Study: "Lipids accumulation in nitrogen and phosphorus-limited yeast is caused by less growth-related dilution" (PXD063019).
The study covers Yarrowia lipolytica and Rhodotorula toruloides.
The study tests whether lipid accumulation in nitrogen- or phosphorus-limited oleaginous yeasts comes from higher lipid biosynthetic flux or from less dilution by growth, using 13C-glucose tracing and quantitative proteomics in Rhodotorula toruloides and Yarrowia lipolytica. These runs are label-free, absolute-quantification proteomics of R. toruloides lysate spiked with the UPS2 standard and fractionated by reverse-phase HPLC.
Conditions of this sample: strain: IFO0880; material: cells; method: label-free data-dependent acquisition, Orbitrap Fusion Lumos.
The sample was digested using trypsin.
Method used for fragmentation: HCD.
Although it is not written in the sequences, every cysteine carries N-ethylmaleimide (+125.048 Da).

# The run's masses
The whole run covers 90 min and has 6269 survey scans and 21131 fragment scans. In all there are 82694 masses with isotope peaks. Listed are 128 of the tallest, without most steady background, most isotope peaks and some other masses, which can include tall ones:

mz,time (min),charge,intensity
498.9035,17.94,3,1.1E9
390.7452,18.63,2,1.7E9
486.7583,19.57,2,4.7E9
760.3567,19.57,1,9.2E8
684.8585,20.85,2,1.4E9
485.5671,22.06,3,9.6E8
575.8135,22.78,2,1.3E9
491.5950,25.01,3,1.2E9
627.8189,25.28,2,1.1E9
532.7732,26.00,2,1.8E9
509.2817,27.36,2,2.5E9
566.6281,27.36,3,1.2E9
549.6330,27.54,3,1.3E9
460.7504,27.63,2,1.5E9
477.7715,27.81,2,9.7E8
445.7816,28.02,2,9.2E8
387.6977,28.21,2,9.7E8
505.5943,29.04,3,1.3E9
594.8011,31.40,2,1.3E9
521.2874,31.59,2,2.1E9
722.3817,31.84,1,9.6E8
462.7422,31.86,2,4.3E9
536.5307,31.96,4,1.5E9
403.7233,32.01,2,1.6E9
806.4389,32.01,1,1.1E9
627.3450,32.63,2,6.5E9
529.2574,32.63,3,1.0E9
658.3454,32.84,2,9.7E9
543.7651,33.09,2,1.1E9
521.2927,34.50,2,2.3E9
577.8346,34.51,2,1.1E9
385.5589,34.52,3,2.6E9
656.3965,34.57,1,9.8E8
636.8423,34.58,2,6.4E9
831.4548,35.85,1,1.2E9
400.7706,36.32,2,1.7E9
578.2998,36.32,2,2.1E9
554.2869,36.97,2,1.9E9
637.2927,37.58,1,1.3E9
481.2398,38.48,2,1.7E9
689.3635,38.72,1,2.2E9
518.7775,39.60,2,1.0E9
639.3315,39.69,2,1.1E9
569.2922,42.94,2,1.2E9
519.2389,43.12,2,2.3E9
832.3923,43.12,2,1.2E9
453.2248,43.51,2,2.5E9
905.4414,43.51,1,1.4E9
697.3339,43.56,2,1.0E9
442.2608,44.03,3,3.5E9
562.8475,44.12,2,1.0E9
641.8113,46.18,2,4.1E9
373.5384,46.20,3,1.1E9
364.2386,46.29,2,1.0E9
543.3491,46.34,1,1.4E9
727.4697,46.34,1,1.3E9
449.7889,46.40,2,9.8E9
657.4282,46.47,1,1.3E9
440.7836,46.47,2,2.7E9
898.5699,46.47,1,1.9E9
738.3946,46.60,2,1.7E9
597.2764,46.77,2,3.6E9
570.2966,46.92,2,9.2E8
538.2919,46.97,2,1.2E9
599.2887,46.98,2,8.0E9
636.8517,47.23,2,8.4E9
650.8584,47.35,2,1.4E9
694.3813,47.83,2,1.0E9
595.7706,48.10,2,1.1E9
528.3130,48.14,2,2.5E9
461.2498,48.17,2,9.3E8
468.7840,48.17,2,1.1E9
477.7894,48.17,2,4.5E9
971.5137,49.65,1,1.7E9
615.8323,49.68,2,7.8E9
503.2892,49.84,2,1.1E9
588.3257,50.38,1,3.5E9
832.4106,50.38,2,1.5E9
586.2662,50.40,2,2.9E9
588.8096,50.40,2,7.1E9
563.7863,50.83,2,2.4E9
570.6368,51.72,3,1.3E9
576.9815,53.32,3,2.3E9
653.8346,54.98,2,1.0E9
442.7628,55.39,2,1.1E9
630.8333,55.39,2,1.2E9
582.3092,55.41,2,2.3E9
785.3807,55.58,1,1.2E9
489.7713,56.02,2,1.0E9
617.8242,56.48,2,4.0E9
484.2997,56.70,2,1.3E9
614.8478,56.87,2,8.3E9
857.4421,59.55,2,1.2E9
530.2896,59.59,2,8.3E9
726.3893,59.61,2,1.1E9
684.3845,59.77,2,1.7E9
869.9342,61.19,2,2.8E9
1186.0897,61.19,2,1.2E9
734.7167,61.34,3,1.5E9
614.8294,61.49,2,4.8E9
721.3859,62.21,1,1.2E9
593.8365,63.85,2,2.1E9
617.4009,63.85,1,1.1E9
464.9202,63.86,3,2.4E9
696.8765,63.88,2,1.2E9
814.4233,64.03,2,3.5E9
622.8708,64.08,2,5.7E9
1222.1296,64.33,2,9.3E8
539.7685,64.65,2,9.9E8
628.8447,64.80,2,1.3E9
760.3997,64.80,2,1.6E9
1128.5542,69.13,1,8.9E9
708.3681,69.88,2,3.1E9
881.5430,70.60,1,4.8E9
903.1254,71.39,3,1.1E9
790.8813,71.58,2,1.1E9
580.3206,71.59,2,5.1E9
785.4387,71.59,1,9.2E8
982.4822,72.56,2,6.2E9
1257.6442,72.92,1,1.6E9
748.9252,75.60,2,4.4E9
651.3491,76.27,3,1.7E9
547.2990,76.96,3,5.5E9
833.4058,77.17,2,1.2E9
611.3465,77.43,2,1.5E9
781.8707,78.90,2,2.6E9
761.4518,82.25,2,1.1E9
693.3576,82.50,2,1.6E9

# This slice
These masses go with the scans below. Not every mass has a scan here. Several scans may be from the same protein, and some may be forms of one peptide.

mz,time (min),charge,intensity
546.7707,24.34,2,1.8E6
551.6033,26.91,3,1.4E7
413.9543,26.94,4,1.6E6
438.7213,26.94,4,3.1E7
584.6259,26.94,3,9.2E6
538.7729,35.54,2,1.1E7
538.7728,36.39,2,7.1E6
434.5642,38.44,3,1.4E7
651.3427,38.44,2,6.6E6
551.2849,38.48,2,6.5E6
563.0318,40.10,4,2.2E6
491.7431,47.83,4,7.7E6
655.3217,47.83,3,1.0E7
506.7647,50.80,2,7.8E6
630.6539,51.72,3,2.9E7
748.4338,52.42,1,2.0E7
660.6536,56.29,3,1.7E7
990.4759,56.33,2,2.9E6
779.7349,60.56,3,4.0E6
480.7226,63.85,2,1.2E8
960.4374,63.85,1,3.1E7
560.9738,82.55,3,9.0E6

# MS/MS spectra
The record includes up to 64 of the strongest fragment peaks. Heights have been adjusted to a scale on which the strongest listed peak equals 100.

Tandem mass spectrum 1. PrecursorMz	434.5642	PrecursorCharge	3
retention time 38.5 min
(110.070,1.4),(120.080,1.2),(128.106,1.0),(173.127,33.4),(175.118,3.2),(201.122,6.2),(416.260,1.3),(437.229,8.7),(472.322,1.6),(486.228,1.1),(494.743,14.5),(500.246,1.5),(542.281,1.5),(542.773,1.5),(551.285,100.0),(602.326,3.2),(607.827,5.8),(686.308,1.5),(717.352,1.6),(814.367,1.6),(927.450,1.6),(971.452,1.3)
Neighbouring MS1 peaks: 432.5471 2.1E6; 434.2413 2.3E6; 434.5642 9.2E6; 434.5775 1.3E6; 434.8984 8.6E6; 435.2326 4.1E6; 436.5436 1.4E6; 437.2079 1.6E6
Peptide matches:
1) SLLDRDGEQLR	secure
Ion assignments:
(110.070,1.4) "unknown",(120.080,1.2) "unknown",(128.106,1.0) "unknown",(173.127,33.4) "a2",(175.118,3.2) "y1",(201.122,6.2) "b2",(416.260,1.3) "y3",(437.229,8.7) "y7++",(472.322,1.6) "unknown",(486.228,1.1) "y8-NH3++",(494.743,14.5) "y8++",(500.246,1.5) "internal LDRD",(542.281,1.5) "y9-H2O++",(542.773,1.5) "y9-NH3++",(551.285,100.0) "y9++",(602.326,3.2) "y5",(607.827,5.8) "y10++",(686.308,1.5) "unknown",(717.352,1.6) "y6",(814.367,1.6) "unknown",(927.450,1.6) "unknown",(971.452,1.3) "y8-NH3"

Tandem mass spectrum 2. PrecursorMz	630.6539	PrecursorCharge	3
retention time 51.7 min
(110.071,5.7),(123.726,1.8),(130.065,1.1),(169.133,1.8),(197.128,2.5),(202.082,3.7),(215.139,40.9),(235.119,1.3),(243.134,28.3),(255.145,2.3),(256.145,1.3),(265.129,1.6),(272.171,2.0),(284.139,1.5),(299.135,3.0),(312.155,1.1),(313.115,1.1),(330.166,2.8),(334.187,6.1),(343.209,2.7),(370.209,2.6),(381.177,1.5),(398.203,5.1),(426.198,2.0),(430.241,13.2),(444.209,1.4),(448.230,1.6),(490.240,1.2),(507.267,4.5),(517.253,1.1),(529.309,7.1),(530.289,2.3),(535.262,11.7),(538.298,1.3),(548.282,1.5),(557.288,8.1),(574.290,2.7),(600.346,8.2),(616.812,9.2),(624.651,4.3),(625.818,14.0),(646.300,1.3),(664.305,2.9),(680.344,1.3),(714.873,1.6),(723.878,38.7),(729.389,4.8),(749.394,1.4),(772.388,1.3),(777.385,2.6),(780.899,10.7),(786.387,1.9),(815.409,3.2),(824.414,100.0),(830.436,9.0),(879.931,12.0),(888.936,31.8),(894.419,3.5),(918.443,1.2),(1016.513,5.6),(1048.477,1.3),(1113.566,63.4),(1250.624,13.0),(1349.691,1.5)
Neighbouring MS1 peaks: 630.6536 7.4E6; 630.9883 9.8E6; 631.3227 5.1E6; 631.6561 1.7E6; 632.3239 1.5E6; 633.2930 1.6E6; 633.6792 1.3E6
Peptide matches:
1) LESNPVHPWTEAVSAPR	secure
Ion assignments:
(110.071,5.7) "immonium H",(123.726,1.8) "unknown",(130.065,1.1) "unknown",(169.133,1.8) "internal PV-CO",(197.128,2.5) "internal PV",(202.082,3.7) "internal SN",(215.139,40.9) "a2",(235.119,1.3) "internal HP",(243.134,28.3) "b2",(255.145,2.3) "y2-NH3",(256.145,1.3) "internal PW-CO",(265.129,1.6) "unknown",(272.171,2.0) "y2",(284.139,1.5) "internal PW",(299.135,3.0) "internal SNP",(312.155,1.1) "b3-H2O",(313.115,1.1) "unknown",(330.166,2.8) "b3",(334.187,6.1) "internal PVH",(343.209,2.7) "y3",(370.209,2.6) "unknown",(381.177,1.5) "unknown",(398.203,5.1) "internal SNPV",(426.198,2.0) "b4-H2O",(430.241,13.2) "y4",(444.209,1.4) "b4",(448.230,1.6) "internal NPVH",(490.240,1.2) "unknown",(507.267,4.5) "unknown",(517.253,1.1) "unknown",(529.309,7.1) "y5",(530.289,2.3) "unknown",(535.262,11.7) "unknown",(538.298,1.3) "unknown",(548.282,1.5) "y10-H2O++",(557.288,8.1) "y10++",(574.290,2.7) "unknown",(600.346,8.2) "y6",(616.812,9.2) "y11-H2O++",(624.651,4.3) "parent-H2O+++",(625.818,14.0) "y11++",(646.300,1.3) "unknown",(664.305,2.9) "unknown",(680.344,1.3) "unknown",(714.873,1.6) "y13-H2O++",(723.878,38.7) "y13++",(729.389,4.8) "y7",(749.394,1.4) "a7",(772.388,1.3) "y14-NH3++",(777.385,2.6) "b7",(780.899,10.7) "y14++",(786.387,1.9) "unknown",(815.409,3.2) "y15-H2O++",(824.414,100.0) "y15++",(830.436,9.0) "y8",(879.931,12.0) "y16-H2O++",(888.936,31.8) "y16++",(894.419,3.5) "unknown",(918.443,1.2) "unknown",(1016.513,5.6) "y9",(1048.477,1.3) "unknown",(1113.566,63.4) "y10",(1250.624,13.0) "y11",(1349.691,1.5) "y12"

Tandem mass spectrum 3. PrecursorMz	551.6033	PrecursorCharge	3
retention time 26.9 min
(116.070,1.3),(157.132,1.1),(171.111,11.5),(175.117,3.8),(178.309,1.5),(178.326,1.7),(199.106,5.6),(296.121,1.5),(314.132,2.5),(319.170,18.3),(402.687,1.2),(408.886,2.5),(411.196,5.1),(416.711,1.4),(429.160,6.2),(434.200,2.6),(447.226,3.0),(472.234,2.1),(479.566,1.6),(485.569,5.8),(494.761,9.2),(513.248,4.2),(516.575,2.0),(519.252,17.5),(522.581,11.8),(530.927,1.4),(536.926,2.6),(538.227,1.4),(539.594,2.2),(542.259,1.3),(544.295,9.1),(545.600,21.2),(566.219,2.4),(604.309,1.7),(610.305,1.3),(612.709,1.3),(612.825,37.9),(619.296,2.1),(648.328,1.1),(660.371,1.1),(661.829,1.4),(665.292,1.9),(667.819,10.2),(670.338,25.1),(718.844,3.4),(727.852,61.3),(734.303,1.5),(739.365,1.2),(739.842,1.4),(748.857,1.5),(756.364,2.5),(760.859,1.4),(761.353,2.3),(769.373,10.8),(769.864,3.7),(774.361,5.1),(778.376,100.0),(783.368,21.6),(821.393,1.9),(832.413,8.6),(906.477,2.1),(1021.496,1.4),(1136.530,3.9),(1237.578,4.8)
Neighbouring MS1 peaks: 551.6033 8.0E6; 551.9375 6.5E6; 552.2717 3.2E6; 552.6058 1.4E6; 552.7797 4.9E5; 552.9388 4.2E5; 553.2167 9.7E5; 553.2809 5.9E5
Peptide matches:
1) PTDDHVRPSTLDGSR	secure
Ion assignments:
(116.070,1.3) "unknown",(157.132,1.1) "unknown",(171.111,11.5) "a2",(175.117,3.8) "y1",(178.309,1.5) "unknown",(178.326,1.7) "unknown",(199.106,5.6) "b2",(296.121,1.5) "b3-H2O",(314.132,2.5) "b3",(319.170,18.3) "y3",(402.687,1.2) "b7-NH3++",(408.886,2.5) "unknown",(411.196,5.1) "b7++",(416.711,1.4) "y8++",(429.160,6.2) "b4",(434.200,2.6) "y4",(447.226,3.0) "y12+++",(472.234,2.1) "unknown",(479.566,1.6) "unknown",(485.569,5.8) "y13+++",(494.761,9.2) "y9++",(513.248,4.2) "unknown",(516.575,2.0) "unknown",(519.252,17.5) "y14+++",(522.581,11.8) "unknown",(530.927,1.4) "unknown",(536.926,2.6) "unknown",(538.227,1.4) "a5",(539.594,2.2) "unknown",(542.259,1.3) "unknown",(544.295,9.1) "y10++",(545.600,21.2) "parent-H2O+++",(566.219,2.4) "b5",(604.309,1.7) "y11-NH3++",(610.305,1.3) "b11++",(612.709,1.3) "unknown",(612.825,37.9) "y11++",(619.296,2.1) "unknown",(648.328,1.1) "y6",(660.371,1.1) "unknown",(661.829,1.4) "y12-NH3++",(665.292,1.9) "b6",(667.819,10.2) "b12++",(670.338,25.1) "y12++",(718.844,3.4) "y13-H2O++",(727.852,61.3) "y13++",(734.303,1.5) "unknown",(739.365,1.2) "unknown",(739.842,1.4) "b14++",(748.857,1.5) "unknown",(756.364,2.5) "unknown",(760.859,1.4) "unknown",(761.353,2.3) "unknown",(769.373,10.8) "y14-H2O++",(769.864,3.7) "y14-NH3++",(774.361,5.1) "unknown",(778.376,100.0) "y14++",(783.368,21.6) "unknown",(821.393,1.9) "b7",(832.413,8.6) "y8",(906.477,2.1) "unknown",(1021.496,1.4) "unknown",(1136.530,3.9) "unknown",(1237.578,4.8) "unknown"

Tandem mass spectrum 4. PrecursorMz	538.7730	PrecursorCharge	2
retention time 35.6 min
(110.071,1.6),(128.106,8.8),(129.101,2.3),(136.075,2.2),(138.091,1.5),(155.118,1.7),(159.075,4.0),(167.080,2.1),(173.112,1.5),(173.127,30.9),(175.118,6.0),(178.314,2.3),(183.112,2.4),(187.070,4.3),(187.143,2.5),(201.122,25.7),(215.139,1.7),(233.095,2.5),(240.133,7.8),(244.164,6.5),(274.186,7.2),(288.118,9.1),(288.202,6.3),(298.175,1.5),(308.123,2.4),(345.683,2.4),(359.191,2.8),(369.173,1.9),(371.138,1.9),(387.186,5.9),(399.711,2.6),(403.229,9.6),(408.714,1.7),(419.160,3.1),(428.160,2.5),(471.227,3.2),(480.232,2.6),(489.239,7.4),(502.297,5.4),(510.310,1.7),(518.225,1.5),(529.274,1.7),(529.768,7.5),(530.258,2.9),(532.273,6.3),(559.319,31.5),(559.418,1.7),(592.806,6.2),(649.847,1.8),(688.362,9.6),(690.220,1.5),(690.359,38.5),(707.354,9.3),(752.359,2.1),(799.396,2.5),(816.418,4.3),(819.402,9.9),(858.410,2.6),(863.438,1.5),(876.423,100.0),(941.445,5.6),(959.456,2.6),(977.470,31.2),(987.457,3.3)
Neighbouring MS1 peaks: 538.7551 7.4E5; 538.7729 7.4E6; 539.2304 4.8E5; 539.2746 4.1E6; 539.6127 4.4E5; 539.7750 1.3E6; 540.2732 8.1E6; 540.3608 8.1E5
Peptide matches:
1) VTGEMGVEVR	secure
Ion assignments:
(110.071,1.6) "unknown",(128.106,8.8) "unknown",(129.101,2.3) "unknown",(136.075,2.2) "unknown",(138.091,1.5) "unknown",(155.118,1.7) "unknown",(159.075,4.0) "internal TG",(167.080,2.1) "unknown",(173.112,1.5) "unknown",(173.127,30.9) "a2",(175.118,6.0) "y1",(178.314,2.3) "unknown",(183.112,2.4) "b2-H2O",(187.070,4.3) "internal GE",(187.143,2.5) "unknown",(201.122,25.7) "b2",(215.139,1.7) "unknown",(233.095,2.5) "unknown",(240.133,7.8) "b3-H2O",(244.164,6.5) "unknown",(274.186,7.2) "y2",(288.118,9.1) "internal TGE",(288.202,6.3) "unknown",(298.175,1.5) "unknown",(308.123,2.4) "unknown",(345.683,2.4) "y6++",(359.191,2.8) "a4",(369.173,1.9) "b4-H2O",(371.138,1.9) "unknown",(387.186,5.9) "b4",(399.711,2.6) "unknown",(403.229,9.6) "y3",(408.714,1.7) "unknown",(419.160,3.1) "internal TGEM",(428.160,2.5) "unknown",(471.227,3.2) "unknown",(480.232,2.6) "y9-H2O++",(489.239,7.4) "y9++",(502.297,5.4) "y4",(510.310,1.7) "unknown",(518.225,1.5) "b5",(529.274,1.7) "unknown",(529.768,7.5) "parent-H2O++",(530.258,2.9) "parent-NH3++",(532.273,6.3) "unknown",(559.319,31.5) "y5",(559.418,1.7) "unknown",(592.806,6.2) "unknown",(649.847,1.8) "unknown",(688.362,9.6) "unknown",(690.220,1.5) "unknown",(690.359,38.5) "y6",(707.354,9.3) "unknown",(752.359,2.1) "unknown",(799.396,2.5) "unknown",(816.418,4.3) "unknown",(819.402,9.9) "y7",(858.410,2.6) "y8-H2O",(863.438,1.5) "unknown",(876.423,100.0) "y8",(941.445,5.6) "unknown",(959.456,2.6) "y9-H2O",(977.470,31.2) "y9",(987.457,3.3) "unknown"

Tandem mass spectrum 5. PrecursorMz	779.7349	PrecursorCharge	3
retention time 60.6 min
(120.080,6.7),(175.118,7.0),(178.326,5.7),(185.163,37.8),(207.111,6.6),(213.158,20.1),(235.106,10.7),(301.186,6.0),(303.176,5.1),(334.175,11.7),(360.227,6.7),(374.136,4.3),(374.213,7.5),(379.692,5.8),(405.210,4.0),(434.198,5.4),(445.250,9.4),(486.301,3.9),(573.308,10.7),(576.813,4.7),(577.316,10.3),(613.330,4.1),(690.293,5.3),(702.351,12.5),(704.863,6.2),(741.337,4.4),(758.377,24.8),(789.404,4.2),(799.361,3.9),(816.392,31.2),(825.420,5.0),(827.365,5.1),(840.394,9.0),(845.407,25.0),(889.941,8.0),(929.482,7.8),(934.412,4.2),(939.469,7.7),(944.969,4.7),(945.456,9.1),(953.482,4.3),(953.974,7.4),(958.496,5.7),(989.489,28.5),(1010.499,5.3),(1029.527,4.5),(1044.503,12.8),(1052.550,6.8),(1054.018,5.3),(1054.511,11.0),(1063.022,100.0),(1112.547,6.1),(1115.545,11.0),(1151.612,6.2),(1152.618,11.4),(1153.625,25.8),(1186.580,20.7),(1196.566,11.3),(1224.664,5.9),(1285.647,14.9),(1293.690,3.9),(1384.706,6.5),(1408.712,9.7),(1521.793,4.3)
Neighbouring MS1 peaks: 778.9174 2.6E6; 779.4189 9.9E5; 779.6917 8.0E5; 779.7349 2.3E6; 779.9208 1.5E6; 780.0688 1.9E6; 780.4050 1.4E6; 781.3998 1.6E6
Peptide matches:
1) LVFAQEGAHVVAADINEQAAQR	secure
Ion assignments:
(120.080,6.7) "immonium F",(175.118,7.0) "y1",(178.326,5.7) "unknown",(185.163,37.8) "a2",(207.111,6.6) "unknown",(213.158,20.1) "b2",(235.106,10.7) "unknown",(301.186,6.0) "unknown",(303.176,5.1) "y2",(334.175,11.7) "unknown",(360.227,6.7) "b3",(374.136,4.3) "unknown",(374.213,7.5) "y3",(379.692,5.8) "unknown",(405.210,4.0) "unknown",(434.198,5.4) "unknown",(445.250,9.4) "y4",(486.301,3.9) "unknown",(573.308,10.7) "y5",(576.813,4.7) "unknown",(577.316,10.3) "unknown",(613.330,4.1) "unknown",(690.293,5.3) "unknown",(702.351,12.5) "y6",(704.863,6.2) "b14++",(741.337,4.4) "unknown",(758.377,24.8) "unknown",(789.404,4.2) "unknown",(799.361,3.9) "y7-NH3",(816.392,31.2) "y7",(825.420,5.0) "y16++",(827.365,5.1) "unknown",(840.394,9.0) "unknown",(845.407,25.0) "unknown",(889.941,8.0) "y17++",(929.482,7.8) "y8",(934.412,4.2) "unknown",(939.469,7.7) "unknown",(944.969,4.7) "y18-H2O++",(945.456,9.1) "y18-NH3++",(953.482,4.3) "b9",(953.974,7.4) "y18++",(958.496,5.7) "unknown",(989.489,28.5) "y19++",(1010.499,5.3) "unknown",(1029.527,4.5) "unknown",(1044.503,12.8) "y9",(1052.550,6.8) "b10",(1054.018,5.3) "y20-H2O++",(1054.511,11.0) "y20-NH3++",(1063.022,100.0) "y20++",(1112.547,6.1) "y21++",(1115.545,11.0) "y10",(1151.612,6.2) "b11",(1152.618,11.4) "unknown",(1153.625,25.8) "unknown",(1186.580,20.7) "y11",(1196.566,11.3) "unknown",(1224.664,5.9) "unknown",(1285.647,14.9) "y12",(1293.690,3.9) "b13",(1384.706,6.5) "y13",(1408.712,9.7) "b14",(1521.793,4.3) "b15"

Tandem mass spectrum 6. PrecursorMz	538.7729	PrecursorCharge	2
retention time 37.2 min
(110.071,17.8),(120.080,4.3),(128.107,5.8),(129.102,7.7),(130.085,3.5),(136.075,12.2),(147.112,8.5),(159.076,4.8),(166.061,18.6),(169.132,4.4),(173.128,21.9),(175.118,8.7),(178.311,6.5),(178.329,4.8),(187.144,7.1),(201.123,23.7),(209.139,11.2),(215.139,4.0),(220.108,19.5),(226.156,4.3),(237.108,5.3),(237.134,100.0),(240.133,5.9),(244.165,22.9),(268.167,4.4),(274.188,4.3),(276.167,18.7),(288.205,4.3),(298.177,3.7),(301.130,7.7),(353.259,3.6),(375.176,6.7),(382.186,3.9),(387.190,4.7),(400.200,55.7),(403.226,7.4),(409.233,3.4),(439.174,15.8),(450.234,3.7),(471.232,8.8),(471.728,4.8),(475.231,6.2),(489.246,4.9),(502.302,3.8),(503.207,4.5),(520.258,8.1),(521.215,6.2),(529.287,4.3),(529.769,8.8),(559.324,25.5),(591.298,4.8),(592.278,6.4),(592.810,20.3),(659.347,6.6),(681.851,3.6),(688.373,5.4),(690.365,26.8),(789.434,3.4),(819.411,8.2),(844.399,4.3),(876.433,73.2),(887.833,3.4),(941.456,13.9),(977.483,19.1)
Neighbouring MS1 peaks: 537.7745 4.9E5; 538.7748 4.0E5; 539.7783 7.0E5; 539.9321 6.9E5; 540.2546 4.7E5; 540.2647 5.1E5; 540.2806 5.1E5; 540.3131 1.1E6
Same precursor as scan 4, but 2 min later. Recurring here: scan 4's y3, y4, y5, y6, y7, y8, y9 and y9++.
Peptide matches:
1) VTGEMGVEVR	secure
Ion assignments:
(110.071,17.8) "unknown",(120.080,4.3) "unknown",(128.107,5.8) "unknown",(129.102,7.7) "unknown",(130.085,3.5) "unknown",(136.075,12.2) "unknown",(147.112,8.5) "unknown",(159.076,4.8) "unknown",(166.061,18.6) "unknown",(169.132,4.4) "unknown",(173.128,21.9) "a2",(175.118,8.7) "y1",(178.311,6.5) "unknown",(178.329,4.8) "unknown",(187.144,7.1) "unknown",(201.123,23.7) "b2",(209.139,11.2) "unknown",(215.139,4.0) "unknown",(220.108,19.5) "unknown",(226.156,4.3) "unknown",(237.108,5.3) "unknown",(237.134,100.0) "unknown",(240.133,5.9) "b3-H2O",(244.165,22.9) "unknown",(268.167,4.4) "unknown",(274.188,4.3) "y2",(276.167,18.7) "unknown",(288.205,4.3) "unknown",(298.177,3.7) "unknown",(301.130,7.7) "unknown",(353.259,3.6) "unknown",(375.176,6.7) "unknown",(382.186,3.9) "unknown",(387.190,4.7) "b4",(400.200,55.7) "unknown",(403.226,7.4) "y3",(409.233,3.4) "unknown",(439.174,15.8) "unknown",(450.234,3.7) "unknown",(471.232,8.8) "unknown",(471.728,4.8) "unknown",(475.231,6.2) "unknown",(489.246,4.9) "y9++",(502.302,3.8) "y4",(503.207,4.5) "unknown",(520.258,8.1) "unknown",(521.215,6.2) "unknown",(529.287,4.3) "unknown",(529.769,8.8) "parent-H2O++",(559.324,25.5) "y5",(591.298,4.8) "unknown",(592.278,6.4) "unknown",(592.810,20.3) "unknown",(659.347,6.6) "unknown",(681.851,3.6) "unknown",(688.373,5.4) "unknown",(690.365,26.8) "y6",(789.434,3.4) "unknown",(819.411,8.2) "y7",(844.399,4.3) "unknown",(876.433,73.2) "y8",(887.833,3.4) "unknown",(941.456,13.9) "unknown",(977.483,19.1) "y9"

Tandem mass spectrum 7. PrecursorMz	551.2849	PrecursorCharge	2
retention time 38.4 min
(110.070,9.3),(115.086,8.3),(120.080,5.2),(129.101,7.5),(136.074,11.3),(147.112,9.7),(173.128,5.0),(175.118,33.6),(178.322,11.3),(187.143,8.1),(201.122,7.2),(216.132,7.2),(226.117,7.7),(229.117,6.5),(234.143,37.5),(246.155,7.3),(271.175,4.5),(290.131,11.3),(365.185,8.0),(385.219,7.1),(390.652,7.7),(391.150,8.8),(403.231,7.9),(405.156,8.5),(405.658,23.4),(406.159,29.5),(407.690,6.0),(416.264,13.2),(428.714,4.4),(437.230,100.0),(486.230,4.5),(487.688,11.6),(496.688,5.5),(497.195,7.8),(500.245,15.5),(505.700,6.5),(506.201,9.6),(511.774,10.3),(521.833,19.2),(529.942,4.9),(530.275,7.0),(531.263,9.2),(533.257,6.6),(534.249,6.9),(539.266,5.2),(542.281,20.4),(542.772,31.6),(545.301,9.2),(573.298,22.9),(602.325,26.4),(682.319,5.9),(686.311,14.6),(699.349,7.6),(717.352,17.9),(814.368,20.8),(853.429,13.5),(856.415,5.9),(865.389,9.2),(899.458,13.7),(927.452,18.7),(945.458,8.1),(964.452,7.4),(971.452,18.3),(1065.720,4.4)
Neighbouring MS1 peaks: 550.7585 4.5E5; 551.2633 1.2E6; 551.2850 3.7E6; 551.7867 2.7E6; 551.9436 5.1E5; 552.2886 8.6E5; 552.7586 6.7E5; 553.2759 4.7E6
Compared with scan 1, this peptide measures about 200.12 Da lighter. The two peak together, so the shorter may have broken off the longer in the ion source. Recurring here: that scan's y1, y3, y5, y6 and y7++.
Peptide matches:
1) LDRDGEQLR	secure
Ion assignments:
(110.070,9.3) "unknown",(115.086,8.3) "unknown",(120.080,5.2) "unknown",(129.101,7.5) "unknown",(136.074,11.3) "unknown",(147.112,9.7) "unknown",(173.128,5.0) "unknown",(175.118,33.6) "y1",(178.322,11.3) "unknown",(187.143,8.1) "unknown",(201.122,7.2) "a2",(216.132,7.2) "unknown",(226.117,7.7) "unknown",(229.117,6.5) "b2",(234.143,37.5) "unknown",(246.155,7.3) "unknown",(271.175,4.5) "y2-NH3",(290.131,11.3) "unknown",(365.185,8.0) "unknown",(385.219,7.1) "b3",(390.652,7.7) "unknown",(391.150,8.8) "unknown",(403.231,7.9) "unknown",(405.156,8.5) "unknown",(405.658,23.4) "unknown",(406.159,29.5) "unknown",(407.690,6.0) "b7++",(416.264,13.2) "y3",(428.714,4.4) "y7-NH3++",(437.230,100.0) "y7++",(486.230,4.5) "y8-NH3++",(487.688,11.6) "unknown",(496.688,5.5) "unknown",(497.195,7.8) "unknown",(500.245,15.5) "b4",(505.700,6.5) "unknown",(506.201,9.6) "unknown",(511.774,10.3) "unknown",(521.833,19.2) "unknown",(529.942,4.9) "unknown",(530.275,7.0) "unknown",(531.263,9.2) "unknown",(533.257,6.6) "unknown",(534.249,6.9) "unknown",(539.266,5.2) "unknown",(542.281,20.4) "parent-H2O++",(542.772,31.6) "parent-NH3++",(545.301,9.2) "y4",(573.298,22.9) "unknown",(602.325,26.4) "y5",(682.319,5.9) "unknown",(686.311,14.6) "b6",(699.349,7.6) "unknown",(717.352,17.9) "y6",(814.368,20.8) "b7",(853.429,13.5) "unknown",(856.415,5.9) "unknown",(865.389,9.2) "unknown",(899.458,13.7) "a8",(927.452,18.7) "b8",(945.458,8.1) "unknown",(964.452,7.4) "unknown",(971.452,18.3) "y8-NH3",(1065.720,4.4) "unknown"

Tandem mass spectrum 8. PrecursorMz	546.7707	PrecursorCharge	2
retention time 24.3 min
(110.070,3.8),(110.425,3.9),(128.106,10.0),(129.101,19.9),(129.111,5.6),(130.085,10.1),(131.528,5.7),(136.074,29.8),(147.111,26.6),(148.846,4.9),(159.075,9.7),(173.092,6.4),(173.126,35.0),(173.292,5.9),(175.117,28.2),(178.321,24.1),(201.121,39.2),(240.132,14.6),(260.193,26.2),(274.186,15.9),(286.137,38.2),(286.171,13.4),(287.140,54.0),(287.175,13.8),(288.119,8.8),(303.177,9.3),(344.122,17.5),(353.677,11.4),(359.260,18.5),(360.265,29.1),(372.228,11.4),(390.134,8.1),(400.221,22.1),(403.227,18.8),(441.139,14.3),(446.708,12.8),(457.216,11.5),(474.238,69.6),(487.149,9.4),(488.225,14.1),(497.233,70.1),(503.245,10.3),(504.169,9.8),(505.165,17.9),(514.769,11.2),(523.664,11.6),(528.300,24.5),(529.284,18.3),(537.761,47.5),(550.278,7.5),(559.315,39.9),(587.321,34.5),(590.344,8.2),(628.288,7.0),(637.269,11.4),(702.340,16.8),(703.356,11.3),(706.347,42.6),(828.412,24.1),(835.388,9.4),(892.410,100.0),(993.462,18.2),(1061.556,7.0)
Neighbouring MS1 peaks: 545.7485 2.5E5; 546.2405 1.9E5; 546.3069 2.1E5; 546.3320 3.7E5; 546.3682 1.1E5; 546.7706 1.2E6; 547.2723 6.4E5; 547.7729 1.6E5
Compared with scan 4, this peptide measures about 16.00 Da heavier. Recurring here: that scan's b2, y1, y2, y3 and y5. Shifted by that mass, divided by the ion's charge: that scan's y6 to 706.35, y6++ to 353.68, y7 to 835.39, y8 to 892.41, y9 to 993.46.
Peptide matches:
1) VTGEM[+15.9949]GVEVR	secure
Ion assignments:
(110.070,3.8) "unknown",(110.425,3.9) "unknown",(128.106,10.0) "unknown",(129.101,19.9) "unknown",(129.111,5.6) "immonium R",(130.085,10.1) "unknown",(131.528,5.7) "unknown",(136.074,29.8) "unknown",(147.111,26.6) "unknown",(148.846,4.9) "unknown",(159.075,9.7) "internal TG",(173.092,6.4) "unknown",(173.126,35.0) "a2",(173.292,5.9) "unknown",(175.117,28.2) "y1",(178.321,24.1) "unknown",(201.121,39.2) "b2",(240.132,14.6) "b3-H2O",(260.193,26.2) "unknown",(274.186,15.9) "y2",(286.137,38.2) "internal GVE",(286.171,13.4) "unknown",(287.140,54.0) "unknown",(287.175,13.8) "unknown",(288.119,8.8) "internal TGE",(303.177,9.3) "unknown",(344.122,17.5) "unknown",(353.677,11.4) "y6++",(359.260,18.5) "unknown",(360.265,29.1) "unknown",(372.228,11.4) "unknown",(390.134,8.1) "unknown",(400.221,22.1) "unknown",(403.227,18.8) "y3",(441.139,14.3) "unknown",(446.708,12.8) "y8++",(457.216,11.5) "unknown",(474.238,69.6) "unknown",(487.149,9.4) "unknown",(488.225,14.1) "y9-H2O++",(497.233,70.1) "y9++",(503.245,10.3) "unknown",(504.169,9.8) "unknown",(505.165,17.9) "unknown",(514.769,11.2) "parent-CH4SO++",(523.664,11.6) "unknown",(528.300,24.5) "unknown",(529.284,18.3) "unknown",(537.761,47.5) "parent-H2O++",(550.278,7.5) "unknown",(559.315,39.9) "y5",(587.321,34.5) "unknown",(590.344,8.2) "unknown",(628.288,7.0) "unknown",(637.269,11.4) "unknown",(702.340,16.8) "unknown",(703.356,11.3) "unknown",(706.347,42.6) "y6",(828.412,24.1) "y8-CH4SO",(835.388,9.4) "y7",(892.410,100.0) "y8",(993.462,18.2) "y9",(1061.556,7.0) "unknown"

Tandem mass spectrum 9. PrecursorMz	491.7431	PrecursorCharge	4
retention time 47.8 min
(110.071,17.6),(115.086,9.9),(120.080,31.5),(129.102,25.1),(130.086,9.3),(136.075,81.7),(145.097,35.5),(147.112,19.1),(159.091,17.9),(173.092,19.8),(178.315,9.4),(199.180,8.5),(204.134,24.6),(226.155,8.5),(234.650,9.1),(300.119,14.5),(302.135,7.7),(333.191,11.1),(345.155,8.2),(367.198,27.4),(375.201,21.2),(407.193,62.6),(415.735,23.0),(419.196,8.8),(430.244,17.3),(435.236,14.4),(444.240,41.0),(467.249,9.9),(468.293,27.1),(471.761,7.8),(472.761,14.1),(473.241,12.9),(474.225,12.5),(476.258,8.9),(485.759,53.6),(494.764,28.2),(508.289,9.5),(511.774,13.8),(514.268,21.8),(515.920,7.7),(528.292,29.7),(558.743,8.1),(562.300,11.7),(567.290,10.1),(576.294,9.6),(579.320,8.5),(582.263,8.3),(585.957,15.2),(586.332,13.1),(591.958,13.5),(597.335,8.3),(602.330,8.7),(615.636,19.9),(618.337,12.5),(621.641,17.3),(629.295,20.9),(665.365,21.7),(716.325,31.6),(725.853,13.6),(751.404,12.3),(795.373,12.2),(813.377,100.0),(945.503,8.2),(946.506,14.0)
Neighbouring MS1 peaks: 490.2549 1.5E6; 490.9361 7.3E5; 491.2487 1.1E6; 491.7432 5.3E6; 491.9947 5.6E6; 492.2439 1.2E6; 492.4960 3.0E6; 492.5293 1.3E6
Peptide matches:
1) TAEVHVLHTYPSDFYGK	secure
Ion assignments:
(110.071,17.6) "immonium H",(115.086,9.9) "unknown",(120.080,31.5) "immonium F",(129.102,25.1) "y1-H2O",(130.086,9.3) "y1-NH3",(136.075,81.7) "immonium Y",(145.097,35.5) "a2",(147.112,19.1) "y1",(159.091,17.9) "unknown",(173.092,19.8) "b2",(178.315,9.4) "unknown",(199.180,8.5) "unknown",(204.134,24.6) "y2",(226.155,8.5) "unknown",(234.650,9.1) "unknown",(300.119,14.5) "internal PSD",(302.135,7.7) "b3",(333.191,11.1) "unknown",(345.155,8.2) "unknown",(367.198,27.4) "y3",(375.201,21.2) "unknown",(407.193,62.6) "y7++",(415.735,23.0) "unknown",(419.196,8.8) "unknown",(430.244,17.3) "unknown",(435.236,14.4) "b8-H2O++",(444.240,41.0) "b8++",(467.249,9.9) "unknown",(468.293,27.1) "unknown",(471.761,7.8) "unknown",(472.761,14.1) "unknown",(473.241,12.9) "unknown",(474.225,12.5) "unknown",(476.258,8.9) "unknown",(485.759,53.6) "b9-H2O++",(494.764,28.2) "b9++",(508.289,9.5) "unknown",(511.774,13.8) "unknown",(514.268,21.8) "y4",(515.920,7.7) "unknown",(528.292,29.7) "unknown",(558.743,8.1) "unknown",(562.300,11.7) "unknown",(567.290,10.1) "b10-H2O++",(576.294,9.6) "b10++",(579.320,8.5) "unknown",(582.263,8.3) "unknown",(585.957,15.2) "unknown",(586.332,13.1) "unknown",(591.958,13.5) "unknown",(597.335,8.3) "unknown",(602.330,8.7) "unknown",(615.636,19.9) "unknown",(618.337,12.5) "unknown",(621.641,17.3) "y16+++",(629.295,20.9) "y5",(665.365,21.7) "unknown",(716.325,31.6) "y6",(725.853,13.6) "b13++",(751.404,12.3) "unknown",(795.373,12.2) "y7-H2O",(813.377,100.0) "y7",(945.503,8.2) "unknown",(946.506,14.0) "unknown"

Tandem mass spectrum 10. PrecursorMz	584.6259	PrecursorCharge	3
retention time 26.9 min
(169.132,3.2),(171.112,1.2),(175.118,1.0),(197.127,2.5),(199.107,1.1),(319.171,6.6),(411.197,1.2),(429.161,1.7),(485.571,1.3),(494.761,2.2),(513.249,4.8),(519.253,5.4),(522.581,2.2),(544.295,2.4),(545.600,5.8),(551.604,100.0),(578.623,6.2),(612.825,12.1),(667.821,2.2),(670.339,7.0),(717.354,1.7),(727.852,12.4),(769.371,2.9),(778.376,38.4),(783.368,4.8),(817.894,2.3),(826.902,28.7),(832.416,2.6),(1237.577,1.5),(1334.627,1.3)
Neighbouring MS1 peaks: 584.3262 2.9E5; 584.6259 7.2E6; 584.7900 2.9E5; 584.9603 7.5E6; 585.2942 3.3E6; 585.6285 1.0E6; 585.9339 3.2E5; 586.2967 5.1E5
Relative to scan 3, this peptide measures about 99.07 Da heavier. The peaks in common include scan 3's y9++, y10++, y11++, y12++, y13++, y13+++, y14++ and y14+++. Shifted by that mass, divided by the ion's charge: scan 3's b12++ to 717.35 (b13++ here).
Peptide matches:
1) VPTDDHVRPSTLDGSR	secure
Ion assignments:
(169.132,3.2) "a2",(171.112,1.2) "internal PT-CO",(175.118,1.0) "y1",(197.127,2.5) "b2",(199.107,1.1) "internal PT",(319.171,6.6) "y3",(411.197,1.2) "unknown",(429.161,1.7) "internal PTDD",(485.571,1.3) "y13+++",(494.761,2.2) "y9++",(513.249,4.8) "unknown",(519.253,5.4) "y14+++",(522.581,2.2) "unknown",(544.295,2.4) "y10++",(545.600,5.8) "unknown",(551.604,100.0) "y15+++",(578.623,6.2) "parent-H2O+++",(612.825,12.1) "y11++",(667.821,2.2) "unknown",(670.339,7.0) "y12++",(717.354,1.7) "b13++",(727.852,12.4) "y13++",(769.371,2.9) "y14-H2O++",(778.376,38.4) "y14++",(783.368,4.8) "unknown",(817.894,2.3) "y15-H2O++",(826.902,28.7) "y15++",(832.416,2.6) "y8",(1237.577,1.5) "unknown",(1334.627,1.3) "unknown"

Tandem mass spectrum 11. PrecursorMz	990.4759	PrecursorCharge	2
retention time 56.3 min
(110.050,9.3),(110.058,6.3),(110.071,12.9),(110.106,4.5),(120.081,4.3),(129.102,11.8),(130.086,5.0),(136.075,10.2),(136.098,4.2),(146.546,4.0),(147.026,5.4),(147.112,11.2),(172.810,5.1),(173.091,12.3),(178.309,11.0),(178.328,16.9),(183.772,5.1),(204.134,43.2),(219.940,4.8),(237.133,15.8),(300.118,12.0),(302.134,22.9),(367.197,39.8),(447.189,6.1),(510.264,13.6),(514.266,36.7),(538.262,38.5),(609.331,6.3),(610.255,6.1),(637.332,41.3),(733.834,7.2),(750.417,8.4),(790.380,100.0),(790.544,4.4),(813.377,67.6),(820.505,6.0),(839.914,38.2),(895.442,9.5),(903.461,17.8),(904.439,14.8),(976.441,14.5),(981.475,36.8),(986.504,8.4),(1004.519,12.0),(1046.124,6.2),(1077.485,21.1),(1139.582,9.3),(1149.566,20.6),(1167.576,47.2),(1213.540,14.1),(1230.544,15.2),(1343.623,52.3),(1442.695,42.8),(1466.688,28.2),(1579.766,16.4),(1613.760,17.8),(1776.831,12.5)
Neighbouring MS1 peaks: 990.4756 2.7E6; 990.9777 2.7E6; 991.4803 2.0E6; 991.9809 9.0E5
Against scan 9, the neutral mass is about 15.99 Da heavier. The peaks in common include scan 9's b2, b3, y1, y2, y3, y4 and y7.
Peptide matches:
1) TAEVHVLH[+15.9949]TYPSDFYGK	probable
Ion assignments:
(110.050,9.3) "unknown",(110.058,6.3) "unknown",(110.071,12.9) "immonium H",(110.106,4.5) "unknown",(120.081,4.3) "immonium F",(129.102,11.8) "y1-H2O",(130.086,5.0) "y1-NH3",(136.075,10.2) "immonium Y",(136.098,4.2) "unknown",(146.546,4.0) "unknown",(147.026,5.4) "unknown",(147.112,11.2) "y1",(172.810,5.1) "unknown",(173.091,12.3) "b2",(178.309,11.0) "unknown",(178.328,16.9) "unknown",(183.772,5.1) "unknown",(204.134,43.2) "y2",(219.940,4.8) "unknown",(237.133,15.8) "internal VH",(300.118,12.0) "internal PSD",(302.134,22.9) "b3",(367.197,39.8) "y3",(447.189,6.1) "internal PSDF",(510.264,13.6) "a5",(514.266,36.7) "y4",(538.262,38.5) "b5",(609.331,6.3) "a6",(610.255,6.1) "unknown",(637.332,41.3) "b6",(733.834,7.2) "unknown",(750.417,8.4) "b7",(790.380,100.0) "y13++",(790.544,4.4) "unknown",(813.377,67.6) "y7",(820.505,6.0) "unknown",(839.914,38.2) "y14++",(895.442,9.5) "y15-H2O++",(903.461,17.8) "b8",(904.439,14.8) "y15++",(976.441,14.5) "y8",(981.475,36.8) "parent-H2O++",(986.504,8.4) "b9-H2O",(1004.519,12.0) "b9",(1046.124,6.2) "unknown",(1077.485,21.1) "y9",(1139.582,9.3) "a10",(1149.566,20.6) "b10-H2O",(1167.576,47.2) "b10",(1213.540,14.1) "unknown",(1230.544,15.2) "y10",(1343.623,52.3) "y11",(1442.695,42.8) "y12",(1466.688,28.2) "b13",(1579.766,16.4) "y13",(1613.760,17.8) "b14",(1776.831,12.5) "b15"

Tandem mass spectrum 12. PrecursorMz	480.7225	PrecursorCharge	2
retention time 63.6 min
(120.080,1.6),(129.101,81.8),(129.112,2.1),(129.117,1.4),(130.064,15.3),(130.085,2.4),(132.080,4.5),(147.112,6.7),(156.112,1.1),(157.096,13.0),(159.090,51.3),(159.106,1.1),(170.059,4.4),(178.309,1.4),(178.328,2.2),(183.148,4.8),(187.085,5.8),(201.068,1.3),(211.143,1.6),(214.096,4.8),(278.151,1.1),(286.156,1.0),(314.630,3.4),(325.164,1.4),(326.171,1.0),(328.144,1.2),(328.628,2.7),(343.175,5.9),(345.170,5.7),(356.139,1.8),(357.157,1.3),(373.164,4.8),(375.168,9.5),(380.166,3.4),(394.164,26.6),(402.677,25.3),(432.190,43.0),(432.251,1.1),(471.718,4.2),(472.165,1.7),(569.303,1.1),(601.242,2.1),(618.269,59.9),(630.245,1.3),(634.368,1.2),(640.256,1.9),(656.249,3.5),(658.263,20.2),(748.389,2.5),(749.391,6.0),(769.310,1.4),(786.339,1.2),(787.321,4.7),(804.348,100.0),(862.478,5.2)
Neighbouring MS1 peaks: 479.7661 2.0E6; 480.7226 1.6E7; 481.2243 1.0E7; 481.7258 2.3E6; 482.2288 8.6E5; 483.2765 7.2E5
Peptide matches:
1) GVWWGCK	secure
Ion assignments:
(120.080,1.6) "unknown",(129.101,81.8) "a2",(129.112,2.1) "unknown",(129.117,1.4) "unknown",(130.064,15.3) "unknown",(130.085,2.4) "y1-NH3",(132.080,4.5) "unknown",(147.112,6.7) "y1",(156.112,1.1) "unknown",(157.096,13.0) "b2",(159.090,51.3) "immonium W",(159.106,1.1) "unknown",(170.059,4.4) "unknown",(178.309,1.4) "unknown",(178.328,2.2) "unknown",(183.148,4.8) "unknown",(187.085,5.8) "unknown",(201.068,1.3) "unknown",(211.143,1.6) "unknown",(214.096,4.8) "unknown",(278.151,1.1) "unknown",(286.156,1.0) "internal VW",(314.630,3.4) "unknown",(325.164,1.4) "b3-H2O",(326.171,1.0) "unknown",(328.144,1.2) "unknown",(328.628,2.7) "unknown",(343.175,5.9) "b3",(345.170,5.7) "internal WW-CO",(356.139,1.8) "unknown",(357.157,1.3) "y2-H2O",(373.164,4.8) "internal WW",(375.168,9.5) "y2",(380.166,3.4) "unknown",(394.164,26.6) "y5-NH3++",(402.677,25.3) "y5++",(432.190,43.0) "y3",(432.251,1.1) "unknown",(471.718,4.2) "parent-H2O++",(472.165,1.7) "internal WGC",(569.303,1.1) "unknown",(601.242,2.1) "y4-NH3",(618.269,59.9) "y4",(630.245,1.3) "unknown",(634.368,1.2) "unknown",(640.256,1.9) "unknown",(656.249,3.5) "unknown",(658.263,20.2) "unknown",(748.389,2.5) "unknown",(749.391,6.0) "unknown",(769.310,1.4) "unknown",(786.339,1.2) "unknown",(787.321,4.7) "y5-NH3",(804.348,100.0) "y5",(862.478,5.2) "unknown"

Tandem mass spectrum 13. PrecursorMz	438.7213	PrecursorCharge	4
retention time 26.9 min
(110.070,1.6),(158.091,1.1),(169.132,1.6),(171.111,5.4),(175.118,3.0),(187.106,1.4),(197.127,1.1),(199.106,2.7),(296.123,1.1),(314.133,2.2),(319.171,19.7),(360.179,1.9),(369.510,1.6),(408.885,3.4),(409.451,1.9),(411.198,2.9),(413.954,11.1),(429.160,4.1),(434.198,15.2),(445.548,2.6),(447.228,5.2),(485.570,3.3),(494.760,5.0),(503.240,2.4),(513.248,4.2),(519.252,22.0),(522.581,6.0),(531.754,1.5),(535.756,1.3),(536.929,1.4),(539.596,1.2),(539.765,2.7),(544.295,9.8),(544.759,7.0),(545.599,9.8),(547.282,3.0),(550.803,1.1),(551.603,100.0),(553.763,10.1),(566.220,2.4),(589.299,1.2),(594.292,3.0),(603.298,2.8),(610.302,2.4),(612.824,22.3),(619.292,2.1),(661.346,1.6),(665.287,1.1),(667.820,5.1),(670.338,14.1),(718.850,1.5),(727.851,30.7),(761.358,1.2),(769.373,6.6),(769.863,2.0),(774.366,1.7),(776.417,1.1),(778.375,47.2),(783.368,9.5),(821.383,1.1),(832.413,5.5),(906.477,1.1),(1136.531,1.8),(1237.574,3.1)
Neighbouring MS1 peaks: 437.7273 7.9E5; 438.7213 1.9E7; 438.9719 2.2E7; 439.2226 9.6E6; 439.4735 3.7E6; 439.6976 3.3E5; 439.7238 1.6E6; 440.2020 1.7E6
Same neutral mass as scan 10, at another charge and at about the same time. Recurring here: that scan's y10++, y11++, y12++, y13++, y13+++, y14++, y14+++ and y15+++.
Peptide matches:
1) VPTDDHVRPSTLDGSR	secure
Ion assignments:
(110.070,1.6) "immonium H",(158.091,1.1) "y1-NH3",(169.132,1.6) "a2",(171.111,5.4) "internal PT-CO",(175.118,3.0) "y1",(187.106,1.4) "unknown",(197.127,1.1) "b2",(199.106,2.7) "internal PT",(296.123,1.1) "internal PTD-H2O",(314.133,2.2) "internal PTD",(319.171,19.7) "y3",(360.179,1.9) "unknown",(369.510,1.6) "unknown",(408.885,3.4) "y11+++",(409.451,1.9) "unknown",(411.198,2.9) "unknown",(413.954,11.1) "y15++++",(429.160,4.1) "internal PTDD",(434.198,15.2) "y4",(445.548,2.6) "unknown",(447.228,5.2) "y12+++",(485.570,3.3) "y13+++",(494.760,5.0) "y9++",(503.240,2.4) "unknown",(513.248,4.2) "unknown",(519.252,22.0) "y14+++",(522.581,6.0) "unknown",(531.754,1.5) "unknown",(535.756,1.3) "unknown",(536.929,1.4) "unknown",(539.596,1.2) "unknown",(539.765,2.7) "unknown",(544.295,9.8) "y10++",(544.759,7.0) "unknown",(545.599,9.8) "unknown",(547.282,3.0) "y5",(550.803,1.1) "unknown",(551.603,100.0) "y15+++",(553.763,10.1) "unknown",(566.220,2.4) "internal PTDDH",(589.299,1.2) "unknown",(594.292,3.0) "b11-H2O++",(603.298,2.8) "b11++",(610.302,2.4) "unknown",(612.824,22.3) "y11++",(619.292,2.1) "unknown",(661.346,1.6) "unknown",(665.287,1.1) "b6",(667.820,5.1) "unknown",(670.338,14.1) "y12++",(718.850,1.5) "y13-H2O++",(727.851,30.7) "y13++",(761.358,1.2) "unknown",(769.373,6.6) "y14-H2O++",(769.863,2.0) "y14-NH3++",(774.366,1.7) "unknown",(776.417,1.1) "unknown",(778.375,47.2) "y14++",(783.368,9.5) "unknown",(821.383,1.1) "unknown",(832.413,5.5) "y8",(906.477,1.1) "unknown",(1136.531,1.8) "unknown",(1237.574,3.1) "unknown"

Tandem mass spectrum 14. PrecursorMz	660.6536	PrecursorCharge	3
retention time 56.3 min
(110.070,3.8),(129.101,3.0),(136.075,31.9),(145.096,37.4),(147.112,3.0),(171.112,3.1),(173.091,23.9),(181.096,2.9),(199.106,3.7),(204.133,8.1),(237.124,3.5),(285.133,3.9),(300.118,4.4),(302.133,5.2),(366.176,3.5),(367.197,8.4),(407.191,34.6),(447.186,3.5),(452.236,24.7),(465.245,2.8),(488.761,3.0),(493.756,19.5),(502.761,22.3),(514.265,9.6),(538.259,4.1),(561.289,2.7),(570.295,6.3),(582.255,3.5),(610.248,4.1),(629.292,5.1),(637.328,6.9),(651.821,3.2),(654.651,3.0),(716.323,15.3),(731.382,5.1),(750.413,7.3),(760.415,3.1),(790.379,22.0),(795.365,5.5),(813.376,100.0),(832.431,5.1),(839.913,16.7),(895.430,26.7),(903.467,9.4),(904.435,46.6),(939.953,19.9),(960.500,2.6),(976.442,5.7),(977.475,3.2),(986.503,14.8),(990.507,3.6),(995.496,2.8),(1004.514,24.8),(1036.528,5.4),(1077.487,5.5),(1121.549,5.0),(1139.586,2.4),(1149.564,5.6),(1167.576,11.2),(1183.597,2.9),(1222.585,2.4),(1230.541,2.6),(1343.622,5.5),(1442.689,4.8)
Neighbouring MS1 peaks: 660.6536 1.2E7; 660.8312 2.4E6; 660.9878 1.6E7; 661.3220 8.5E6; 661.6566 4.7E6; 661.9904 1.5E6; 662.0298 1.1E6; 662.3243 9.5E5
Same neutral mass as scan 11, at another charge and at about the same time. Shared peaks include scan 11's y8, y9, y10, y11, y12, y13++, y14++ and y15++.
Peptide matches:
1) TAEVHVLH[+15.9949]TYPSDFYGK	probable
Ion assignments:
(110.070,3.8) "immonium H",(129.101,3.0) "y1-H2O",(136.075,31.9) "immonium Y",(145.096,37.4) "a2",(147.112,3.0) "y1",(171.112,3.1) "unknown",(173.091,23.9) "b2",(181.096,2.9) "unknown",(199.106,3.7) "unknown",(204.133,8.1) "y2",(237.124,3.5) "unknown",(285.133,3.9) "unknown",(300.118,4.4) "internal PSD",(302.133,5.2) "b3",(366.176,3.5) "internal EVH",(367.197,8.4) "y3",(407.191,34.6) "y7++",(447.186,3.5) "internal PSDF",(452.236,24.7) "b8++",(465.245,2.8) "internal EVHV",(488.761,3.0) "unknown",(493.756,19.5) "b9-H2O++",(502.761,22.3) "b9++",(514.265,9.6) "y4",(538.259,4.1) "b5",(561.289,2.7) "unknown",(570.295,6.3) "unknown",(582.255,3.5) "unknown",(610.248,4.1) "internal PSDFY",(629.292,5.1) "y5",(637.328,6.9) "b6",(651.821,3.2) "unknown",(654.651,3.0) "parent-H2O+++",(716.323,15.3) "y6",(731.382,5.1) "unknown",(750.413,7.3) "b7",(760.415,3.1) "unknown",(790.379,22.0) "y13++",(795.365,5.5) "y7-H2O",(813.376,100.0) "y7",(832.431,5.1) "unknown",(839.913,16.7) "y14++",(895.430,26.7) "y15-H2O++",(903.467,9.4) "b8",(904.435,46.6) "y15++",(939.953,19.9) "y16++",(960.500,2.6) "unknown",(976.442,5.7) "y8",(977.475,3.2) "unknown",(986.503,14.8) "b9-H2O",(990.507,3.6) "unknown",(995.496,2.8) "unknown",(1004.514,24.8) "b9",(1036.528,5.4) "unknown",(1077.487,5.5) "y9",(1121.549,5.0) "unknown",(1139.586,2.4) "a10",(1149.564,5.6) "b10-H2O",(1167.576,11.2) "b10",(1183.597,2.9) "unknown",(1222.585,2.4) "unknown",(1230.541,2.6) "y10",(1343.622,5.5) "y11",(1442.689,4.8) "y12"

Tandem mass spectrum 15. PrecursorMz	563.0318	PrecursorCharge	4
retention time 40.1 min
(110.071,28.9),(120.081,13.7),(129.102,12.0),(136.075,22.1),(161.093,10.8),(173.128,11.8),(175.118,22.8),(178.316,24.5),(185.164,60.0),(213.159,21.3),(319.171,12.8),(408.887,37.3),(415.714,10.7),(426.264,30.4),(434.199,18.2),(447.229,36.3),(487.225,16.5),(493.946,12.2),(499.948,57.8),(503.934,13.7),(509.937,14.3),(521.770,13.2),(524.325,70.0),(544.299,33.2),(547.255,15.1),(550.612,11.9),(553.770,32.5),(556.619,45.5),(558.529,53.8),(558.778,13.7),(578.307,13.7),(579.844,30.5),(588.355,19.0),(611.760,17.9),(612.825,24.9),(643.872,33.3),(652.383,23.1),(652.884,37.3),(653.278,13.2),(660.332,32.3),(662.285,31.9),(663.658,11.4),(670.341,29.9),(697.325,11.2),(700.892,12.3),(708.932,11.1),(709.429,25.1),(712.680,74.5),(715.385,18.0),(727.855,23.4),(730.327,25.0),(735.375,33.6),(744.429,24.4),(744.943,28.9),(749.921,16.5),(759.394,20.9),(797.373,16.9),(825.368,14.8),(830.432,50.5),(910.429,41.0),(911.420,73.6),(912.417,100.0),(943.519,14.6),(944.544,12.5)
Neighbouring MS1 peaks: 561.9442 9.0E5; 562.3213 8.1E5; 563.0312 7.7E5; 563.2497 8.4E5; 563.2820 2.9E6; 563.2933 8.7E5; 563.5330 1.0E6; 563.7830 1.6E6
Relative to scan 13, this peptide measures about 497.24 Da heavier. Recurring here: scan 13's y3, y4, y10++, y11++, y11+++, y12++, y12+++ and y13++.
Peptide matches:
1) ICRVPTDDHVRPSTLDGSR	probable
Ion assignments:
(110.071,28.9) "immonium H",(120.081,13.7) "unknown",(129.102,12.0) "unknown",(136.075,22.1) "unknown",(161.093,10.8) "unknown",(173.128,11.8) "unknown",(175.118,22.8) "y1",(178.316,24.5) "unknown",(185.164,60.0) "unknown",(213.159,21.3) "unknown",(319.171,12.8) "y3",(408.887,37.3) "y11+++",(415.714,10.7) "unknown",(426.264,30.4) "unknown",(434.199,18.2) "y4",(447.229,36.3) "y12+++",(487.225,16.5) "unknown",(493.946,12.2) "unknown",(499.948,57.8) "unknown",(503.934,13.7) "unknown",(509.937,14.3) "unknown",(521.770,13.2) "unknown",(524.325,70.0) "unknown",(544.299,33.2) "y10++",(547.255,15.1) "unknown",(550.612,11.9) "unknown",(553.770,32.5) "unknown",(556.619,45.5) "unknown",(558.529,53.8) "parent-H2O++++",(558.778,13.7) "parent-NH3++++",(578.307,13.7) "unknown",(579.844,30.5) "unknown",(588.355,19.0) "unknown",(611.760,17.9) "unknown",(612.825,24.9) "y11++",(643.872,33.3) "unknown",(652.383,23.1) "unknown",(652.884,37.3) "unknown",(653.278,13.2) "unknown",(660.332,32.3) "unknown",(662.285,31.9) "unknown",(663.658,11.4) "unknown",(670.341,29.9) "y12++",(697.325,11.2) "unknown",(700.892,12.3) "unknown",(708.932,11.1) "unknown",(709.429,25.1) "unknown",(712.680,74.5) "y18+++",(715.385,18.0) "unknown",(727.855,23.4) "y13++",(730.327,25.0) "unknown",(735.375,33.6) "y7",(744.429,24.4) "unknown",(744.943,28.9) "unknown",(749.921,16.5) "unknown",(759.394,20.9) "unknown",(797.373,16.9) "unknown",(825.368,14.8) "unknown",(830.432,50.5) "unknown",(910.429,41.0) "b7",(911.420,73.6) "unknown",(912.417,100.0) "unknown",(943.519,14.6) "unknown",(944.544,12.5) "unknown"

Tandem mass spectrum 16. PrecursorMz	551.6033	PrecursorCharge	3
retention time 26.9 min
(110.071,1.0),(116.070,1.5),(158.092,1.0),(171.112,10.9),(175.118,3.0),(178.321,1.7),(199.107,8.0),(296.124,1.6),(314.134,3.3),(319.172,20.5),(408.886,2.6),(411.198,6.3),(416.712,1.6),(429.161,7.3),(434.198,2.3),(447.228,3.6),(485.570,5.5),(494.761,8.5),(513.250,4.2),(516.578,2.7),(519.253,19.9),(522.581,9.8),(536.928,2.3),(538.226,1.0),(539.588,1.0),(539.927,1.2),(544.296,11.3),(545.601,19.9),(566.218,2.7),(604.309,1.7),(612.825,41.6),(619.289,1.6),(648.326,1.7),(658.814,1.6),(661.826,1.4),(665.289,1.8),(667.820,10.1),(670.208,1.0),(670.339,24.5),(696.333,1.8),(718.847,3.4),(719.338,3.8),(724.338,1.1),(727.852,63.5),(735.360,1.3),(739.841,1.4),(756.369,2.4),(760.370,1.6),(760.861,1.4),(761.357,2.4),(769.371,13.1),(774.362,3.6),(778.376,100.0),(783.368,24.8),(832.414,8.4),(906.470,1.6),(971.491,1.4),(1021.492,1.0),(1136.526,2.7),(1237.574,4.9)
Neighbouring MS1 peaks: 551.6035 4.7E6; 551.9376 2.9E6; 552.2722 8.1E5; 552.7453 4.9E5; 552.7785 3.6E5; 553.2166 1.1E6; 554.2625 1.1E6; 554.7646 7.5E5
Same precursor as scan 3 and at about the same time. The peaks in common include that scan's y10++, y11++, y12++, y12+++, y13++, y13+++, y14++ and y14+++.
Peptide matches:
1) PTDDHVRPSTLDGSR	secure
Ion assignments:
(110.071,1.0) "immonium H",(116.070,1.5) "unknown",(158.092,1.0) "y1-NH3",(171.112,10.9) "a2",(175.118,3.0) "y1",(178.321,1.7) "unknown",(199.107,8.0) "b2",(296.124,1.6) "b3-H2O",(314.134,3.3) "b3",(319.172,20.5) "y3",(408.886,2.6) "unknown",(411.198,6.3) "b7++",(416.712,1.6) "y8++",(429.161,7.3) "b4",(434.198,2.3) "y4",(447.228,3.6) "y12+++",(485.570,5.5) "y13+++",(494.761,8.5) "y9++",(513.250,4.2) "unknown",(516.578,2.7) "unknown",(519.253,19.9) "y14+++",(522.581,9.8) "unknown",(536.928,2.3) "unknown",(538.226,1.0) "a5",(539.588,1.0) "unknown",(539.927,1.2) "unknown",(544.296,11.3) "y10++",(545.601,19.9) "parent-H2O+++",(566.218,2.7) "b5",(604.309,1.7) "y11-NH3++",(612.825,41.6) "y11++",(619.289,1.6) "unknown",(648.326,1.7) "y6",(658.814,1.6) "b12-H2O++",(661.826,1.4) "y12-NH3++",(665.289,1.8) "b6",(667.820,10.1) "b12++",(670.208,1.0) "unknown",(670.339,24.5) "y12++",(696.333,1.8) "b13++",(718.847,3.4) "y13-H2O++",(719.338,3.8) "y13-NH3++",(724.338,1.1) "unknown",(727.852,63.5) "y13++",(735.360,1.3) "y7",(739.841,1.4) "b14++",(756.369,2.4) "unknown",(760.370,1.6) "unknown",(760.861,1.4) "unknown",(761.357,2.4) "unknown",(769.371,13.1) "y14-H2O++",(774.362,3.6) "unknown",(778.376,100.0) "y14++",(783.368,24.8) "unknown",(832.414,8.4) "y8",(906.470,1.6) "unknown",(971.491,1.4) "y9-NH3",(1021.492,1.0) "unknown",(1136.526,2.7) "unknown",(1237.574,4.9) "unknown"

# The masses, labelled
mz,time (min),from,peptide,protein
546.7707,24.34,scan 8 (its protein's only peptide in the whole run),VTGEM[+15.9949]GVEVR,"Phenylalanine--tRNA ligase, mitochondrial (A0A0K3CCH3) (rests on one peptide)"
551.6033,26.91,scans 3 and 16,PTDDHVRPSTLDGSR,Proteophosphoglycan 5 (A0A0K3CHW7)
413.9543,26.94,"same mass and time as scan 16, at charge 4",PTDDHVRPSTLDGSR,Proteophosphoglycan 5 (A0A0K3CHW7)
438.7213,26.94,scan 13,VPTDDHVRPSTLDGSR,Proteophosphoglycan 5 (A0A0K3CHW7)
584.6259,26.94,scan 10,VPTDDHVRPSTLDGSR,Proteophosphoglycan 5 (A0A0K3CHW7)
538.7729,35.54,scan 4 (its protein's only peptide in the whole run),VTGEMGVEVR,"Phenylalanine--tRNA ligase, mitochondrial (A0A0K3CCH3) (rests on one peptide)"
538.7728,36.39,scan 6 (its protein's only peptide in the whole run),VTGEMGVEVR,"Phenylalanine--tRNA ligase, mitochondrial (A0A0K3CCH3) (rests on one peptide)"
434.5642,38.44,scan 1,SLLDRDGEQLR,Proteophosphoglycan 5 (A0A0K3CHW7)
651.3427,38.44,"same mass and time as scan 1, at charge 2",SLLDRDGEQLR,Proteophosphoglycan 5 (A0A0K3CHW7)
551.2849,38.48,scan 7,LDRDGEQLR,Proteophosphoglycan 5 (A0A0K3CHW7)
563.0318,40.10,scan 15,ICRVPTDDHVRPSTLDGSR,Proteophosphoglycan 5 (A0A0K3CHW7)
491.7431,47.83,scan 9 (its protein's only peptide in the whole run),TAEVHVLHTYPSDFYGK,Riboflavin kinase (A0A061BIG6) (rests on one peptide)
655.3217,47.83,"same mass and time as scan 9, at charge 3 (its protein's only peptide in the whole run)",TAEVHVLHTYPSDFYGK,Riboflavin kinase (A0A061BIG6) (rests on one peptide)
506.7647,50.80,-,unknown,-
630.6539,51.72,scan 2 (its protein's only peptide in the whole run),LESNPVHPWTEAVSAPR,Uncharacterized protein (A0A2T0A109) (rests on one peptide)
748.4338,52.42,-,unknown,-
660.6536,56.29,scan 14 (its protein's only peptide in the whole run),TAEVHVLH[+15.9949]TYPSDFYGK,Riboflavin kinase (A0A061BIG6) (rests on one peptide)
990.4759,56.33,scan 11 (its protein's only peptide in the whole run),TAEVHVLH[+15.9949]TYPSDFYGK,Riboflavin kinase (A0A061BIG6) (rests on one peptide)
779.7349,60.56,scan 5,LVFAQEGAHVVAADINEQAAQR,BY PROTMAP: gi|342320976|gb|EGU12914.1| Short-chain dehydrogenase [Rhodotorula glutinis ATCC 204091] (A0A0K3CB59)
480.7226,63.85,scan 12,GVWWGCK,BY PROTMAP: gi|342320976|gb|EGU12914.1| Short-chain dehydrogenase [Rhodotorula glutinis ATCC 204091] (A0A0K3CB59)
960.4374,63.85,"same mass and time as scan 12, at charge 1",GVWWGCK,BY PROTMAP: gi|342320976|gb|EGU12914.1| Short-chain dehydrogenase [Rhodotorula glutinis ATCC 204091] (A0A0K3CB59)
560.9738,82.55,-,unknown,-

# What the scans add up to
- Scans 1, 3, 7, 10, 13, 15 and 16: 5 peptides of Proteophosphoglycan 5 (FGENESH: predicted gene_5.187, A0A0K3CHW7). These scans cover residues 565-583 and 658-668 of its 722 residues.
- Scans 5 and 12: 2 peptides of BY PROTMAP: gi|342320976|gb|EGU12914.1| Short-chain dehydrogenase [Rhodotorula glutinis ATCC 204091] (FGENESH: predicted gene_5.395, A0A0K3CB59). These scans cover residues 27-48 and 126-132 of its 281 residues.